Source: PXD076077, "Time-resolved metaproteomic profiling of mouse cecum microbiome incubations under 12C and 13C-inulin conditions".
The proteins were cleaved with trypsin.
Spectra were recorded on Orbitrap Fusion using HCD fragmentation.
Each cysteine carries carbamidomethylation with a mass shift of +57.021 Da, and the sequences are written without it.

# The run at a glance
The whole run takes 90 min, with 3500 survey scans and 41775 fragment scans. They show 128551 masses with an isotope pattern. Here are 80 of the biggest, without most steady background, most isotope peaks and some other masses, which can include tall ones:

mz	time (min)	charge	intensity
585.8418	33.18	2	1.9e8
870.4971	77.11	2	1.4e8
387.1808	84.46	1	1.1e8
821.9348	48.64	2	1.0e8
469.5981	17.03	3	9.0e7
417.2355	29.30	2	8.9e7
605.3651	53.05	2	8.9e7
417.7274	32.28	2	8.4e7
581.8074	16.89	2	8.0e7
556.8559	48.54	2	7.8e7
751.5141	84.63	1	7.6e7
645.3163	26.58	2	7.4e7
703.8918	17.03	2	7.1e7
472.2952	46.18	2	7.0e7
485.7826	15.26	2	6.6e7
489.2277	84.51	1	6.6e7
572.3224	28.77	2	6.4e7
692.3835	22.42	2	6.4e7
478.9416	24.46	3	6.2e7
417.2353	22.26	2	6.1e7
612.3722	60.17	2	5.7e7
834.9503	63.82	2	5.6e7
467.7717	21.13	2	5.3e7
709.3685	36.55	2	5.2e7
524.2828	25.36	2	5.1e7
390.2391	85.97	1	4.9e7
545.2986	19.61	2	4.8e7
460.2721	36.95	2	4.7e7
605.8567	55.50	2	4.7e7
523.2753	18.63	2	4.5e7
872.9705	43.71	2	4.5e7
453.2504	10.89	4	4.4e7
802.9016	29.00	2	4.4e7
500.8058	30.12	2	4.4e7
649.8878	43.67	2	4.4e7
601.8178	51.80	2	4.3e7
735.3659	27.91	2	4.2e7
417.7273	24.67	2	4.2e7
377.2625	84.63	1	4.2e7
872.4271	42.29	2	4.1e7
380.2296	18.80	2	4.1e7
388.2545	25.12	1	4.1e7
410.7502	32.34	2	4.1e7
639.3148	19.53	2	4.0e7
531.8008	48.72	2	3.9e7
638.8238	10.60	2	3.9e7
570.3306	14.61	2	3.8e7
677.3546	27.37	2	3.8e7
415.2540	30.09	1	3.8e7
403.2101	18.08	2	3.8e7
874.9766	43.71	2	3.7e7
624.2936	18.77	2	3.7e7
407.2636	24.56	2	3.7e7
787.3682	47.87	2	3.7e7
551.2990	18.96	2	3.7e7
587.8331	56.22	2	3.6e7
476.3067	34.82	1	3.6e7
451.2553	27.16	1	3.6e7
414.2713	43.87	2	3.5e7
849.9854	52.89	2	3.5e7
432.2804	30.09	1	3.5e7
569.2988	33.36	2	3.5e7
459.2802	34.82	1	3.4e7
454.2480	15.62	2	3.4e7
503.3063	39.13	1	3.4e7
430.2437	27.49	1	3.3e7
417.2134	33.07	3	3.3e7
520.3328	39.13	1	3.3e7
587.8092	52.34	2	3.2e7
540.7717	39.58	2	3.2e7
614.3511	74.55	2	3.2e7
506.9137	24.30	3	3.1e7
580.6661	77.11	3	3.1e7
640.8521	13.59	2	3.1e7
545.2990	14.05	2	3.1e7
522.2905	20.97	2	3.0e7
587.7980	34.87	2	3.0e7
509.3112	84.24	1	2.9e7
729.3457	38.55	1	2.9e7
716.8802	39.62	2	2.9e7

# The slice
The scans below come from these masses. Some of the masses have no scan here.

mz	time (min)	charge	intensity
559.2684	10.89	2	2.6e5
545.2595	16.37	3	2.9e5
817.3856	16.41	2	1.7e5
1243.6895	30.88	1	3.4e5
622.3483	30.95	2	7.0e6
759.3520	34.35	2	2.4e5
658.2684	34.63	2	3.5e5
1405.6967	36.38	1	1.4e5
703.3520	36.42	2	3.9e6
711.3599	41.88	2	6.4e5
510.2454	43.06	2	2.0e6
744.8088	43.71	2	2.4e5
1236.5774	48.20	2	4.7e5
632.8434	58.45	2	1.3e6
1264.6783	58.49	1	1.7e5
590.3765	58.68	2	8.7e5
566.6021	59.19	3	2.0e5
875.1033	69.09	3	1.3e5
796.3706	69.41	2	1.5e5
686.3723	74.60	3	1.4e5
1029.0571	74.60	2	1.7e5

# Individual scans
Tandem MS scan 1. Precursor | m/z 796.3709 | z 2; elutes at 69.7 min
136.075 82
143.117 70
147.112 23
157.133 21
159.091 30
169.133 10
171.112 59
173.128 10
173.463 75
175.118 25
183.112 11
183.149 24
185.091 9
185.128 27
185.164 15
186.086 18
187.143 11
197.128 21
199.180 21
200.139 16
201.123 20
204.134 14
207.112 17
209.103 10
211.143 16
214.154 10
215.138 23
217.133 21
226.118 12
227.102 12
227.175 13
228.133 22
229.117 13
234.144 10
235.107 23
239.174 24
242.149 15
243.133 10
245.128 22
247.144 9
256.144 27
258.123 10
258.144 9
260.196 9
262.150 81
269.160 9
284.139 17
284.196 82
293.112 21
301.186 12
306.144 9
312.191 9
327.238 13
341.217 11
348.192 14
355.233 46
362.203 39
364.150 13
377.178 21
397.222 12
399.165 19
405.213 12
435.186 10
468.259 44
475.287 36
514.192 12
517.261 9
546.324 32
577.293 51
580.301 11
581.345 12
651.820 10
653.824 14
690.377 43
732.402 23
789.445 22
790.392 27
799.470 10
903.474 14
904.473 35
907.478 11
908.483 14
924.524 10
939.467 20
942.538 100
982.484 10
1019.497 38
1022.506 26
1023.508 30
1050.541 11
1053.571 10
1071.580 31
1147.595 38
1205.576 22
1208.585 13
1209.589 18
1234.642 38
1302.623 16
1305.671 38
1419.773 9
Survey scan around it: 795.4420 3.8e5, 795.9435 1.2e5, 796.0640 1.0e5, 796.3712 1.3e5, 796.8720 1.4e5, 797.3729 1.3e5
Peptide: GDNPWDDVISLDSR selected as M+3
Assignment confidence: high
Other candidates: none found
Interpreted peaks: 159.091 is imm. W | 175.118 is y1 | 262.150 is y2 | 377.178 is y3 | 577.293 is y5 | 651.820 is y11^2 | 690.377 is y6 | 789.445 is y7 | 904.473 is y8 | 1019.497 is y9 | 1205.576 is y10 | 1302.623 is y11

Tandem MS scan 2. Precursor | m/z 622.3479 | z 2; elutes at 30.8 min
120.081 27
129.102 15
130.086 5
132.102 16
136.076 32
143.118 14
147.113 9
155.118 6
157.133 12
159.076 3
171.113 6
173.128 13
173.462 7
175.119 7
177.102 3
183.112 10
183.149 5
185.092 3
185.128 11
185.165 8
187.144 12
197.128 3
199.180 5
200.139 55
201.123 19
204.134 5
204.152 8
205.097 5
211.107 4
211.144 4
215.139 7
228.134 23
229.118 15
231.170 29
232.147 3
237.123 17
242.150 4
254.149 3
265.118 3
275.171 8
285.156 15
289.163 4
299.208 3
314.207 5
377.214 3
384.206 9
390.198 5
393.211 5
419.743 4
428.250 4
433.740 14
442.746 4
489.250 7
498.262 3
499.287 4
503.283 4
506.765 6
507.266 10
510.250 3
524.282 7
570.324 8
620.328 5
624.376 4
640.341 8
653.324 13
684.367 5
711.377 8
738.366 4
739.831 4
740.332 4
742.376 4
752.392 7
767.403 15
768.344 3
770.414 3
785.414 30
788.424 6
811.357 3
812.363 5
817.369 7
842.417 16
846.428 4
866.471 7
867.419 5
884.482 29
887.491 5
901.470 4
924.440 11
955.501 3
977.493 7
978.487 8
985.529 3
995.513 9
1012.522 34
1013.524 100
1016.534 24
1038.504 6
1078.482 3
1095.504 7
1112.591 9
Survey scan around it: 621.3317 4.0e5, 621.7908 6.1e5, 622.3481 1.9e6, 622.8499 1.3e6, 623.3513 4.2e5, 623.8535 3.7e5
Peptide: KAVEAAGGTVEVI
Assignment confidence: high
Other candidates: none found
Interpreted peaks: 132.102 is y1 | 183.112 is b2-NH3 | 200.139 is b2 | 231.170 is y2 | 299.208 is b3 | 384.206 is b9-H2O^2 | 393.211 is b9^2 | 428.250 is b4 | 433.740 is b10-H2O^2 | 442.746 is b10^2 | 498.262 is b11-H2O^2 | 499.287 is b5 | 507.266 is b11^2 | 570.324 is b6 | 684.367 is b8 | 767.403 is b9-H2O | 785.414 is b9 | 866.471 is b10-H2O | 884.482 is b10 | 985.529 is a11 | 995.513 is b11-H2O | 1013.524 is b11 | 1112.591 is b12

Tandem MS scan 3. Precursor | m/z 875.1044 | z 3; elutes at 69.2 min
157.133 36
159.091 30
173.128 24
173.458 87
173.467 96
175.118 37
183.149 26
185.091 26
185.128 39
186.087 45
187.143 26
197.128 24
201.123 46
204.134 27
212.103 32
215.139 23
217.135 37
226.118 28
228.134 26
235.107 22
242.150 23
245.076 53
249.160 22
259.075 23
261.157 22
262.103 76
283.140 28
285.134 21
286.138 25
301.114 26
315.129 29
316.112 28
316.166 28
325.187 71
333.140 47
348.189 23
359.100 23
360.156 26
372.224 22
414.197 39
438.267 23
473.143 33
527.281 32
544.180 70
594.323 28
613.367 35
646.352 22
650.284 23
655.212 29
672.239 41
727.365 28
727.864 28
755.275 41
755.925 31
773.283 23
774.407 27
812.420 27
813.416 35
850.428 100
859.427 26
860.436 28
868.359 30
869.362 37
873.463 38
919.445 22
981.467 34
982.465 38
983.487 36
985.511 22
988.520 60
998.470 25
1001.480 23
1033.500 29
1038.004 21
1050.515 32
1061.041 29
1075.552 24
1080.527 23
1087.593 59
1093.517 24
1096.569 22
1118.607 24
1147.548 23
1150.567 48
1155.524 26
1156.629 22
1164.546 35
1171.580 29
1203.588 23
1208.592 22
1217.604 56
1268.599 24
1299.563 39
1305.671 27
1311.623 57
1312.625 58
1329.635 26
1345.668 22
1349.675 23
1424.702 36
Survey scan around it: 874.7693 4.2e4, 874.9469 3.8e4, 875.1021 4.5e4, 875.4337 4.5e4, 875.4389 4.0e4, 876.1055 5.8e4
Peptide: MIDEGVQGVSFIAANTDVQALNSNK selected as M+2
Assignment confidence: fairly high
Other candidates: none found
Interpreted peaks: 217.135 is a2 | 261.157 is y2 | 348.189 is y3 | 360.156 is b3 | 646.352 is y6 | 774.407 is y7 | 873.463 is y8 | 988.520 is y9 | 998.470 is b10-H2O | 1203.588 is y11 | 1329.635 is b13-H2O | 1345.668 is y13

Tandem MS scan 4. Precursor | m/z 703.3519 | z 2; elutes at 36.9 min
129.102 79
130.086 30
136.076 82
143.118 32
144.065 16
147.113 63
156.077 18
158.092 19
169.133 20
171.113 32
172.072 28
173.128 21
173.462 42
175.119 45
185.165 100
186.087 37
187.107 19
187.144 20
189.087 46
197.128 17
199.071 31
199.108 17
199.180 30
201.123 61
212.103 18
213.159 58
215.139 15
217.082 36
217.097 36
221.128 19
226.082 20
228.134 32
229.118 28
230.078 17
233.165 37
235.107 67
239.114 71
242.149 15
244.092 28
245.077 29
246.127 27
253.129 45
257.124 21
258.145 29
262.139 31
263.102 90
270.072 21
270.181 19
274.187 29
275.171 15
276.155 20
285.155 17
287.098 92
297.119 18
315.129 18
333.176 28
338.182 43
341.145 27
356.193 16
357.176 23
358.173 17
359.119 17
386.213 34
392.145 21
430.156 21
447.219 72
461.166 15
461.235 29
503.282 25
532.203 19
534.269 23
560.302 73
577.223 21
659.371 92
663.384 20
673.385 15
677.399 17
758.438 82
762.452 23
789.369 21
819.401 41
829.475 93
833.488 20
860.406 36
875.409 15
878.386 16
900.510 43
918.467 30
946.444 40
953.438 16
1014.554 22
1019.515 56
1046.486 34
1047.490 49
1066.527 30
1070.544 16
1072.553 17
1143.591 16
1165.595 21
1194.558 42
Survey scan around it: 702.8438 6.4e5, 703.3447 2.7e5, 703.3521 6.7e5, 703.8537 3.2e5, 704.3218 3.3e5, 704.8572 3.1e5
Peptide: FDENAAVVINADK
Assignment confidence: high
Other candidates: none found
Interpreted peaks: 129.102 is y1-H2O | 130.086 is y1-NH3 | 147.113 is y1 | 235.107 is a2 | 242.149 is int(AAV) | 257.124 is int(NAA) | 262.139 is y2 | 263.102 is b2 | 270.181 is int(AVV) | 297.119 is int(ENA-H2O) | 315.129 is int(ENA) | 333.176 is y3 | 356.193 is int(NAAV) | 359.119 is int(DEN) | 392.145 is b3 | 430.156 is int(DENA) | 447.219 is y4 | 560.302 is y5 | 577.223 is b5 | 659.371 is y6 | 758.438 is y7 | 829.475 is y8 | 900.510 is y9 | 1014.554 is y10 | 1143.591 is y11

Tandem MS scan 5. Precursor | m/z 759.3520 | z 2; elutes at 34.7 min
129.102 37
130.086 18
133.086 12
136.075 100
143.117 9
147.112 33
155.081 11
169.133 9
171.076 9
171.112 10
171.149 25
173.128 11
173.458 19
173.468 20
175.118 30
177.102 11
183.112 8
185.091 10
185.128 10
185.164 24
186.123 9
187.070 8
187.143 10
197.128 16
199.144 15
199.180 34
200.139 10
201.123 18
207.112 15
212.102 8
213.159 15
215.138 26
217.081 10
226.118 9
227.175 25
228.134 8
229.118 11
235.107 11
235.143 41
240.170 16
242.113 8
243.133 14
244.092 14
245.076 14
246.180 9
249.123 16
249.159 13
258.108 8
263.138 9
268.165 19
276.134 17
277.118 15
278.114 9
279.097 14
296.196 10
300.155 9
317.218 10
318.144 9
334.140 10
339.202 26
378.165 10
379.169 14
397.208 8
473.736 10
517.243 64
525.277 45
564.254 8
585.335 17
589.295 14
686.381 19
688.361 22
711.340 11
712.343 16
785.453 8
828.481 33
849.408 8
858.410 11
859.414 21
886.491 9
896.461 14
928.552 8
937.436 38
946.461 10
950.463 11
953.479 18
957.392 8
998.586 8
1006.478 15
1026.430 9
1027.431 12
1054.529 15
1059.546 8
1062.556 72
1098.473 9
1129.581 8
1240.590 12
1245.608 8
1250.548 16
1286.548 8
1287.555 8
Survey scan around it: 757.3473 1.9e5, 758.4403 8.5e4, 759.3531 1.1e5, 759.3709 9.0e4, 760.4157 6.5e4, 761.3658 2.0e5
Peptide: FEGETGPYVQYAR selected as M+1
Assignment confidence: medium
Other candidates: none found
Interpreted peaks: 136.075 is imm. Y | 175.118 is y1 | 249.123 is a2 | 277.118 is b2 | 334.140 is b3 | 896.461 is y7 | 953.479 is y8 | 1054.529 is y9 | 1240.590 is y11

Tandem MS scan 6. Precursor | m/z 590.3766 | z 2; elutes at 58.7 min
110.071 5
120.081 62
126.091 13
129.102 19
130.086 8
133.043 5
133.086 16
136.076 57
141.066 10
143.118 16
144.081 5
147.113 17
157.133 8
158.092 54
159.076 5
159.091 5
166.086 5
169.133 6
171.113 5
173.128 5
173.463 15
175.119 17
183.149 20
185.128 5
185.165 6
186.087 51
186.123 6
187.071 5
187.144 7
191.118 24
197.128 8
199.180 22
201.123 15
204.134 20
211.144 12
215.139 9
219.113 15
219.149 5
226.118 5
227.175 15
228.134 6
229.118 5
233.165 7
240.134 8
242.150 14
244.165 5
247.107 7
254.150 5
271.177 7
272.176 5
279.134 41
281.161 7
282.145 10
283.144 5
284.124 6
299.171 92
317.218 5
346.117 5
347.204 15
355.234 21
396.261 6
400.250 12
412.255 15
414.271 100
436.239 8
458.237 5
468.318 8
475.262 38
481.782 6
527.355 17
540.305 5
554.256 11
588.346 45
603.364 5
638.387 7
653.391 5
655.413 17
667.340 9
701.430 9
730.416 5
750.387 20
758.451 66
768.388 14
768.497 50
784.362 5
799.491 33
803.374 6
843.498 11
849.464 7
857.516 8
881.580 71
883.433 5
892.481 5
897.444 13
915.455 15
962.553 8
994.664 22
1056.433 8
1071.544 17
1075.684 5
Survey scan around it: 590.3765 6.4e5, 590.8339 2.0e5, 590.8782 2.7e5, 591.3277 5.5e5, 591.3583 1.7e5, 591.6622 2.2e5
Peptide: NAIILQLPIGK
Assignment confidence: high
Other candidates: none found
Interpreted peaks: 129.102 is y1-H2O | 130.086 is y1-NH3 | 147.113 is y1 | 158.092 is a2 | 186.087 is b2 | 186.123 is y2-H2O | 204.134 is y2 | 271.177 is a3 | 281.161 is b3-H2O | 282.145 is b3-NH3 | 299.171 is b3 | 317.218 is y3 | 355.234 is int(ILQ) | 396.261 is y4-H2O | 412.255 is b4 | 414.271 is y4 | 468.318 is int(IILQ) | 527.355 is y5 | 638.387 is y6-NH3 | 653.391 is b6 | 655.413 is y6 | 768.497 is y7 | 881.580 is y8 | 994.664 is y9
Likely also present: LTSHDITFVGIIQTAR (3+), giving 175.119 is y1 | 215.139 is b2 | 347.204 is y3 | 475.262 is y4 | 554.256 is b5 | 588.346 is y5 | 667.340 is b6 | 701.430 is y6 | 758.451 is y7 | 768.388 is b7 | 857.516 is y8 | 915.455 is b8 | 1071.544 is b10

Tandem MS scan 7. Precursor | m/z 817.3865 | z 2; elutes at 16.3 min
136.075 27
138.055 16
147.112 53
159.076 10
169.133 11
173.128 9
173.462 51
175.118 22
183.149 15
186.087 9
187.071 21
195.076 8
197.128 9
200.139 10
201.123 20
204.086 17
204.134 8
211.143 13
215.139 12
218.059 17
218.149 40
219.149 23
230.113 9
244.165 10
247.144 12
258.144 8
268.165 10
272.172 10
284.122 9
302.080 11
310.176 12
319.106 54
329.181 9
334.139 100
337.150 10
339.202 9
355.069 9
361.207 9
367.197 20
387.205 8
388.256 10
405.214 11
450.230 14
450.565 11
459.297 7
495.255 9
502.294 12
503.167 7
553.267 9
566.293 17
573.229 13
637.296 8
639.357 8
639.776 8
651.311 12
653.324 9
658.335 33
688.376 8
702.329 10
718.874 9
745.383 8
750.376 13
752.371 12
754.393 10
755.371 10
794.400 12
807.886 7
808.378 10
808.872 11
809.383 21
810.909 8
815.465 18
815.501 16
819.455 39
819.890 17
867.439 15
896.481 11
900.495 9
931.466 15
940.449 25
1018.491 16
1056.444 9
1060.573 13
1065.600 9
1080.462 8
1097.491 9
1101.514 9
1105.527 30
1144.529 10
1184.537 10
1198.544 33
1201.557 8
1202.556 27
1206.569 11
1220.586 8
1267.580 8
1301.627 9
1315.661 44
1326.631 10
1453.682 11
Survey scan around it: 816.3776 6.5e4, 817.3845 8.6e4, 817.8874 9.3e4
Peptide: CGTPLSSHEVAQGYK
Assignment confidence: high
Other candidates: none found
Interpreted peaks: 136.075 is imm. Y | 147.112 is y1 | 218.059 is b2 | 310.176 is y2 | 319.106 is b3 | 367.197 is y3 | 495.255 is y4 | 553.267 is y10^2 | 566.293 is y5 | 651.311 is int(PLSSHE) | 658.335 is y12^2 | 794.400 is y7 | 808.378 is prec-H2O^2 | 808.872 is prec-NH3^2 | 931.466 is y8 | 1018.491 is y9 | 1105.527 is y10 | 1267.580 is b12 | 1315.661 is y12

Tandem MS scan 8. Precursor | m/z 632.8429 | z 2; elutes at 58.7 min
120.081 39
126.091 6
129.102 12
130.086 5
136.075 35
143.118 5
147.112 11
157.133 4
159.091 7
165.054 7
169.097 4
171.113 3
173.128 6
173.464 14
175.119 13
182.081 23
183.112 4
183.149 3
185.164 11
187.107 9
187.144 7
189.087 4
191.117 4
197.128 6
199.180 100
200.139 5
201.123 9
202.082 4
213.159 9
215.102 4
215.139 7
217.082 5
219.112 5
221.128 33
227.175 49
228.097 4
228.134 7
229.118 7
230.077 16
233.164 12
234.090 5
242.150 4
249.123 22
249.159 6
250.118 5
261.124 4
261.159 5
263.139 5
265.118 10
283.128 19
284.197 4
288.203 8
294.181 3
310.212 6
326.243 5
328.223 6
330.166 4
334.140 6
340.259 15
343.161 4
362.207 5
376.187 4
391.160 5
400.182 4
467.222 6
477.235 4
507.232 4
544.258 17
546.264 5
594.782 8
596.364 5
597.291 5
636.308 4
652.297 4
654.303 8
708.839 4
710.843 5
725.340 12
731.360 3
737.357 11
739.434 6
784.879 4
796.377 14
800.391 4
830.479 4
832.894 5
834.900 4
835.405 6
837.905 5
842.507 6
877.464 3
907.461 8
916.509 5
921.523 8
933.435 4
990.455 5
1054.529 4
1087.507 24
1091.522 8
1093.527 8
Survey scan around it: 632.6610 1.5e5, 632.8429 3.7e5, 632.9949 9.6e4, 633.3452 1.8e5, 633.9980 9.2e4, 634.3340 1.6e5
Peptide: IILVGDGAVGSTY
Assignment confidence: high
Other candidates: none found
Interpreted peaks: 136.075 is imm. Y | 182.081 is y1 | 199.180 is a2 | 227.175 is b2 | 228.134 is int(GAV) | 230.077 is int(GDG) | 265.118 is y2-H2O | 283.128 is y2 | 326.243 is int(ILV) | 340.259 is b3 | 343.161 is int(DGAV) | 597.291 is y6 | 654.303 is y7 | 739.434 is b8

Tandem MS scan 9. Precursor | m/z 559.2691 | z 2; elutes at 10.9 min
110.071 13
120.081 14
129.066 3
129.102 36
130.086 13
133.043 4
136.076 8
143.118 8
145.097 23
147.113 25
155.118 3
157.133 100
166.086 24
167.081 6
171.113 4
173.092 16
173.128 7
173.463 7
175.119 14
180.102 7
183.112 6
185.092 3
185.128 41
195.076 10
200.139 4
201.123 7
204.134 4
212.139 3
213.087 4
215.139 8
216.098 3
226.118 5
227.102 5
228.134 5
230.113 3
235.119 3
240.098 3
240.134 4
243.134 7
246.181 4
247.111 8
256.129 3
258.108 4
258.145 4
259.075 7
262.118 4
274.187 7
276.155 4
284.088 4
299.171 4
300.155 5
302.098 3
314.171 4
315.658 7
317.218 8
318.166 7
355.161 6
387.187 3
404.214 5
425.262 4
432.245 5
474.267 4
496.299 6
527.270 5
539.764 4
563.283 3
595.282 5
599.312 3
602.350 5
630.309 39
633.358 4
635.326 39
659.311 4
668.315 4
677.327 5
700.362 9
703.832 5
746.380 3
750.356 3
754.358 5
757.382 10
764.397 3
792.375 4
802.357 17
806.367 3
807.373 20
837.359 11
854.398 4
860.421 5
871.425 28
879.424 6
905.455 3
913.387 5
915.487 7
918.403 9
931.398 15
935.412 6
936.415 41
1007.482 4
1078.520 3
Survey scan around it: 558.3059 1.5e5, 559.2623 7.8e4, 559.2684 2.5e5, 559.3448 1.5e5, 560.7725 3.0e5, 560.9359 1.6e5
Peptide: VM[Oxidation]NGPEAEVR
Assignment confidence: fairly high
Other candidates: none found
Interpreted peaks: 175.119 is y1 | 183.112 is b2-CH4SO | 247.111 is b2 | 274.187 is y2 | 474.267 is y4 | 527.270 is prec-CH4SO^2 | 700.362 is y6 | 757.382 is y7 | 854.398 is y8-NH3 | 871.425 is y8 | 879.424 is b9-CH4SO
Likely also present: ALEGDPEQEK (2+), giving 147.113 is y1 | 185.128 is b2 | 276.155 is y2 | 314.171 is b3 | 404.214 is y3 | 630.309 is y5 | 802.357 is y7 | 931.398 is y8

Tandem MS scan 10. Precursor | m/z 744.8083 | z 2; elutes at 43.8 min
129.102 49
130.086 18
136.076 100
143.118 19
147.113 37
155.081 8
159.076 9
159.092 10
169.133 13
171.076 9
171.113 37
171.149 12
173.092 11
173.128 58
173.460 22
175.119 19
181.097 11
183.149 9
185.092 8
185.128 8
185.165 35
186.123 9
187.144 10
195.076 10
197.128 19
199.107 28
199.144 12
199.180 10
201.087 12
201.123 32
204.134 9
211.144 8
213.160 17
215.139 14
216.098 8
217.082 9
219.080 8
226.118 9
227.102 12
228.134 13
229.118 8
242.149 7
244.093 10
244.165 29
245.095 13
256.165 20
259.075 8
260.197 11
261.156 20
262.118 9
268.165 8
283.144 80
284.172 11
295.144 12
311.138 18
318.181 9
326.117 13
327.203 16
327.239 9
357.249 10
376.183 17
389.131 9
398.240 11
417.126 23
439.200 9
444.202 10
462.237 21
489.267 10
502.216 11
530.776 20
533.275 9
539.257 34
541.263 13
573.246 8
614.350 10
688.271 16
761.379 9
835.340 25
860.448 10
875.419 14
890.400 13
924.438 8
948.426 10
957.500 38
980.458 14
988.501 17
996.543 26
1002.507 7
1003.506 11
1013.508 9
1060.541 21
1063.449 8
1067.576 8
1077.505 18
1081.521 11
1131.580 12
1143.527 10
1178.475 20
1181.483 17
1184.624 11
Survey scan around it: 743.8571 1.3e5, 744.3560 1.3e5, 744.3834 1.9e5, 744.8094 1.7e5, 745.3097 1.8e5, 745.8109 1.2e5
Peptide: FYDDLFDECHK
Assignment confidence: high
Other candidates: none found
Interpreted peaks: 129.102 is y1-H2O | 130.086 is y1-NH3 | 136.076 is imm. Y | 147.113 is y1 | 283.144 is a2 | 284.172 is y2 | 311.138 is b2 | 444.202 is y3 | 573.246 is y4 | 688.271 is y5 | 835.340 is y6 | 948.426 is y7 | 1063.449 is y8 | 1178.475 is y9

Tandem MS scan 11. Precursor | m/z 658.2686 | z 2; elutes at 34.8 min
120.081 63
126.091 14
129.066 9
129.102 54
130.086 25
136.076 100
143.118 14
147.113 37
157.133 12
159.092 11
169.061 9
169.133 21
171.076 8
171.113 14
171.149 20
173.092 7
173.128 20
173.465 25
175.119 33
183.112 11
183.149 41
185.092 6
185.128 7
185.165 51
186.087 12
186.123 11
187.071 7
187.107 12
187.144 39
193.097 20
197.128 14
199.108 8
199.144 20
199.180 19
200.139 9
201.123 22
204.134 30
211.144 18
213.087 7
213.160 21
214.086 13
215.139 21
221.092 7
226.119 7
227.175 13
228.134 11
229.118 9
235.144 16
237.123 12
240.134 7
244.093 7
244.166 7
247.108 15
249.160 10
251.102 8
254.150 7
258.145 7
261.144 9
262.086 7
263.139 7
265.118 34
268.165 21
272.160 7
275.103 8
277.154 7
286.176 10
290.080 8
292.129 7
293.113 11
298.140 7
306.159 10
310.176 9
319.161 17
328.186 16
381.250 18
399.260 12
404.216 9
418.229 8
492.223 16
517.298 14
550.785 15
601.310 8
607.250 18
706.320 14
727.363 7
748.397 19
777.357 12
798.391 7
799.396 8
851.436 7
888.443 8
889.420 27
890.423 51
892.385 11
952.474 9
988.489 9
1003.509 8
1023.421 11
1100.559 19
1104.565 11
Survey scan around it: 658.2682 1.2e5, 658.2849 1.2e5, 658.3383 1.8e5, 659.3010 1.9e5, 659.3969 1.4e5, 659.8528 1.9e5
Peptide: EYMDAVDGEMR
Assignment confidence: high
Other candidates: none found
Interpreted peaks: 136.076 is imm. Y | 175.119 is y1 | 265.118 is a2 | 275.103 is b2-H2O | 293.113 is b2 | 306.159 is y2 | 492.223 is y4 | 607.250 is y5 | 706.320 is y6 | 777.357 is y7 | 892.385 is y8 | 1023.421 is y9

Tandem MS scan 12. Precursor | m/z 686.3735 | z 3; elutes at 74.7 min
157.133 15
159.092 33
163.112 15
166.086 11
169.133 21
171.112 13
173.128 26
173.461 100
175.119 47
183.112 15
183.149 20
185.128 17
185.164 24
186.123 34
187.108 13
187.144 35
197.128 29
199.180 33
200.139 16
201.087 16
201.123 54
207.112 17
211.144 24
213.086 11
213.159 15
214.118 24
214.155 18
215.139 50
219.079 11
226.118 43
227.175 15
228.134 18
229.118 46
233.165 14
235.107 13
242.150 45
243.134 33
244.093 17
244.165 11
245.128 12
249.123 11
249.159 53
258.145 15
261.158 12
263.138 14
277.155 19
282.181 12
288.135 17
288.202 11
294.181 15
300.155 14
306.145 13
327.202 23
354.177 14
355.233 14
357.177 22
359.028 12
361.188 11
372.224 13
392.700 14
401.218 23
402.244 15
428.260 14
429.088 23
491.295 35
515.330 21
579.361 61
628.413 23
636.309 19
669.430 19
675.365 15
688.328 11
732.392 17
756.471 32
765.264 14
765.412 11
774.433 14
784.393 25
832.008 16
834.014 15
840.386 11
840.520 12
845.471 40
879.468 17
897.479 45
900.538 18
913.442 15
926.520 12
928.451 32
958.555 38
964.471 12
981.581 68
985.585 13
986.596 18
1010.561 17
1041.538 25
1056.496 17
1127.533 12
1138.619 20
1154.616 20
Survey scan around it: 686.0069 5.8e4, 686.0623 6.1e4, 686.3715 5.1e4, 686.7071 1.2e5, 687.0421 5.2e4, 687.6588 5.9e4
Peptide: MSIQDISTVTPQQLINIR
Assignment confidence: fairly high
Other candidates: none found
Interpreted peaks: 175.119 is y1 | 219.079 is b2 | 288.202 is y2 | 402.244 is y3 | 491.295 is y8^2 | 515.330 is y4 | 628.413 is y5 | 688.328 is b6 | 756.471 is y6 | 981.581 is y8

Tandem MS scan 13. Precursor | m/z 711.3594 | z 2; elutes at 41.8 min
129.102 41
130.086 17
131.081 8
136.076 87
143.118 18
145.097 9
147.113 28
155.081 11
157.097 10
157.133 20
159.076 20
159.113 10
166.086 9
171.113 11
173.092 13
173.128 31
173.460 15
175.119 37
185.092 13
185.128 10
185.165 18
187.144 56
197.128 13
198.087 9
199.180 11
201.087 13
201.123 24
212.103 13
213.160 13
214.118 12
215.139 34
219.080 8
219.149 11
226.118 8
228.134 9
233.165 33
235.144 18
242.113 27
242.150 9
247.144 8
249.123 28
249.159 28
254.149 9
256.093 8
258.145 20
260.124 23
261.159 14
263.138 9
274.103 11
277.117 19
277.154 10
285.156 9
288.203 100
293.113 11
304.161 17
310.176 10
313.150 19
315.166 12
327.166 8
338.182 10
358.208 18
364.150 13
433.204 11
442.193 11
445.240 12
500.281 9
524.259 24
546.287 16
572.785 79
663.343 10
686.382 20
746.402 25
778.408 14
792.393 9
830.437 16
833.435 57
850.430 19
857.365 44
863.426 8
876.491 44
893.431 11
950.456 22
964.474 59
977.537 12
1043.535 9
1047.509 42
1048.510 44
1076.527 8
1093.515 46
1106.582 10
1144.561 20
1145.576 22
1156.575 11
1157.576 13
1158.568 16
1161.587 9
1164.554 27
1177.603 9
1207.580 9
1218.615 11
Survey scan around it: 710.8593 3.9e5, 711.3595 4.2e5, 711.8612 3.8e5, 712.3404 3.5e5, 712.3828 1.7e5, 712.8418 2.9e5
Peptide: FESMQIGLASPNK
Assignment confidence: fairly high
Other candidates: none found
Interpreted peaks: 129.102 is y1-H2O | 130.086 is y1-NH3 | 147.113 is y1 | 249.123 is a2 | 261.159 is y2 | 277.117 is b2 | 358.208 is y3 | 364.150 is b3 | 445.240 is y4 | 686.382 is y7
Likely also present: TGTAEMSSILEER (2+), giving 159.076 is b2 | 175.119 is y1 | 260.124 is b3 | 304.161 is y2 | 433.204 is y3 | 546.287 is y4 | 746.402 is y6 | 833.435 is y7 | 964.474 is y8 | 1093.515 is y9 | 1164.554 is y10

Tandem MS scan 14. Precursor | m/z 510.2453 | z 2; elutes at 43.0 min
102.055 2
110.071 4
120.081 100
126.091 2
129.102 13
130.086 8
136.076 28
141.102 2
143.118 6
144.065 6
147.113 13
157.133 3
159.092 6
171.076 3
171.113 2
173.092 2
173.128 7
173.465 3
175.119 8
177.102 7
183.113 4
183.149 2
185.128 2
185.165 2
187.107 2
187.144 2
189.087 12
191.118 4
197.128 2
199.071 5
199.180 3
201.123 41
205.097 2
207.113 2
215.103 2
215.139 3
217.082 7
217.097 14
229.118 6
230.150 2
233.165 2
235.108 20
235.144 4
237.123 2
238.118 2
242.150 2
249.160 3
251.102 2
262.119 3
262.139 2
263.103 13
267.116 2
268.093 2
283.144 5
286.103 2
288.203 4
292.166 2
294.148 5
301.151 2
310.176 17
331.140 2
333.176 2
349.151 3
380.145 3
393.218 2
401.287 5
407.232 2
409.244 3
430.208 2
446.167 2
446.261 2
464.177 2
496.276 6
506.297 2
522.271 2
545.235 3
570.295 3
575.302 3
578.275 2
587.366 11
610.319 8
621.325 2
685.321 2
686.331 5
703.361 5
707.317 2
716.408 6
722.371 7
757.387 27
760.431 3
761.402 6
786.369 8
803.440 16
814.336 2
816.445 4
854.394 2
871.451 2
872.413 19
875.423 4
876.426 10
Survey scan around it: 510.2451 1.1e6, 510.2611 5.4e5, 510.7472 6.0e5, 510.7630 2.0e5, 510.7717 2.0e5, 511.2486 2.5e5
Peptide: FDFNSVYK
Assignment confidence: high
Other candidates: none found
Interpreted peaks: 120.081 is imm. F | 129.102 is y1-H2O | 130.086 is y1-NH3 | 136.076 is imm. Y | 147.113 is y1 | 187.107 is int(SV) | 235.108 is a2 | 262.119 is int(FN) | 263.103 is b2 | 292.166 is y2-H2O | 301.151 is int(NSV) | 310.176 is y2 | 331.140 is int(FNS-H2O) | 349.151 is int(FNS) | 409.244 is y3 | 464.177 is int(DFNS) | 496.276 is y4 | 610.319 is y5 | 757.387 is y6 | 872.413 is y7

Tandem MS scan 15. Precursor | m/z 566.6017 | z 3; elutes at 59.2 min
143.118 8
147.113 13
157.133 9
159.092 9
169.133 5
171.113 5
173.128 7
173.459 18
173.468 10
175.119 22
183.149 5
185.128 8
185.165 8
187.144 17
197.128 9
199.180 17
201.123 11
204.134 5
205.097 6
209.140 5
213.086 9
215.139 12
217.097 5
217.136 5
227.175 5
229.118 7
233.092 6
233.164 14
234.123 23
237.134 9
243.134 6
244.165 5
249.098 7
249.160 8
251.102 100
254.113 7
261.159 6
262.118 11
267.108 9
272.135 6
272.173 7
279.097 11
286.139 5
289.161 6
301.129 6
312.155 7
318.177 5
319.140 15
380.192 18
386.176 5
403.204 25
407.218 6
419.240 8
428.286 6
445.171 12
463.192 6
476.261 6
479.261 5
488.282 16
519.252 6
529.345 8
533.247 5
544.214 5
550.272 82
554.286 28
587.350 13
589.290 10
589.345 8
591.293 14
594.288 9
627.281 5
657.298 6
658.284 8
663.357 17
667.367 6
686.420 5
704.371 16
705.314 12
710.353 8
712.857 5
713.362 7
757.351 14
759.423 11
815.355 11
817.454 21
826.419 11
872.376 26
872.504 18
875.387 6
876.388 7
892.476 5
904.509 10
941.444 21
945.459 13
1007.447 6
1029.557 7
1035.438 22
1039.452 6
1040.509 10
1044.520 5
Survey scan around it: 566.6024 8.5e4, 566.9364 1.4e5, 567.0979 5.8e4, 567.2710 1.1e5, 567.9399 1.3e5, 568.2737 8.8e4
Peptide: DYLEHVDYIFNNR
Assignment confidence: high
Other candidates: none found
Interpreted peaks: 175.119 is y1 | 251.102 is a2 | 272.135 is y2-NH3 | 279.097 is b2 | 289.161 is y2 | 380.192 is int(LEH) | 386.176 is y3-NH3 | 403.204 is y3 | 479.261 is int(LEHV) | 533.247 is y4-NH3 | 550.272 is y4 | 589.290 is y9^2 | 658.284 is b5 | 663.357 is y5 | 705.314 is b11^2 | 710.353 is y11^2 | 757.351 is b6 | 826.419 is y6 | 872.376 is b7 | 941.444 is y7 | 1007.447 is a8 | 1035.438 is b8 | 1040.509 is y8

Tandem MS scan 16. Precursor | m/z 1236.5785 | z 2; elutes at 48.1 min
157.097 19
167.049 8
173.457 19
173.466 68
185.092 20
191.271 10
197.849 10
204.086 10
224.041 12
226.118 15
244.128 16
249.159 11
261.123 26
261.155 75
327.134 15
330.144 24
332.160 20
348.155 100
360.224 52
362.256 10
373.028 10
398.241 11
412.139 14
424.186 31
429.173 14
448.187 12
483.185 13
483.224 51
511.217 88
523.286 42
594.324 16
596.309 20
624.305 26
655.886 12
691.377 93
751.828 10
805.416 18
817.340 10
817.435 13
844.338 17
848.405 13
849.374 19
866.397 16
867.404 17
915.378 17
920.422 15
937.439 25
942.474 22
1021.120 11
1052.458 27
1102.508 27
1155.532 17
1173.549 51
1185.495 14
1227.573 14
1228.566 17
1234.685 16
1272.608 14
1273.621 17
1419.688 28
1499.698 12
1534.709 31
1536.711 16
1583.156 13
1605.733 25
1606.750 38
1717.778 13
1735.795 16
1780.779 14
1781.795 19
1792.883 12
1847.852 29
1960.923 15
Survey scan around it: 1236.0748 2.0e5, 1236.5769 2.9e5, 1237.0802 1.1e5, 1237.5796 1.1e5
Peptide: SPYYIDQADFVACHNPAYVNK
Assignment confidence: fairly high
Other candidates: none found
Interpreted peaks: 157.097 is a2 | 185.092 is b2 | 244.128 is y2-NH3 | 261.123 is int(PY) | 261.155 is y2 | 327.134 is int(YY) | 330.144 is b3-H2O | 332.160 is int(PAY) | 348.155 is b3 | 360.224 is y3 | 412.139 is int(CHN) | 424.186 is int(PYY) | 483.224 is a4 | 511.217 is b4 | 523.286 is y4 | 594.324 is y5 | 596.309 is a5 | 624.305 is b5 | 691.377 is y6 | 805.416 is y7 | 849.374 is b7-H2O | 920.422 is b8-H2O | 942.474 is y8 | 1102.508 is y9 | 1173.549 is y10 | 1272.608 is y11 | 1273.621 is y11 M+1 | 1419.688 is y12 | 1534.709 is y13 | 1605.733 is y14 | 1606.750 is y14 M+1

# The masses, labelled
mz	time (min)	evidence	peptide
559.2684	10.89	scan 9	VM[Oxidation]NGPEAEVR
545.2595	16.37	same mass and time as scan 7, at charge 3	CGTPLSSHEVAQGYK
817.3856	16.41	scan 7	CGTPLSSHEVAQGYK
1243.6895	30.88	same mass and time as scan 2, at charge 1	KAVEAAGGTVEVI
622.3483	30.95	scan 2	KAVEAAGGTVEVI
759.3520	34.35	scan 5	FEGETGPYVQYAR selected as M+1 (uncertain)
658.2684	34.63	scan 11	EYMDAVDGEMR
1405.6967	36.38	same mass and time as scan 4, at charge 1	FDENAAVVINADK
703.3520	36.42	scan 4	FDENAAVVINADK
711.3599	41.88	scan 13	FESMQIGLASPNK
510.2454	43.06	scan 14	FDFNSVYK
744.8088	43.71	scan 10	FYDDLFDECHK
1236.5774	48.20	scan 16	SPYYIDQADFVACHNPAYVNK
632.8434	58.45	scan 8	IILVGDGAVGSTY
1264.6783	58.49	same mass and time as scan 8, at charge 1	IILVGDGAVGSTY
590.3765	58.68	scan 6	NAIILQLPIGK
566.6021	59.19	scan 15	DYLEHVDYIFNNR
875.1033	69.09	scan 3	MIDEGVQGVSFIAANTDVQALNSNK selected as M+2
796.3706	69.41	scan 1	GDNPWDDVISLDSR selected as M+3
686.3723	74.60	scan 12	MSIQDISTVTPQQLINIR
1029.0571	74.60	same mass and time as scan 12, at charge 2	MSIQDISTVTPQQLINIR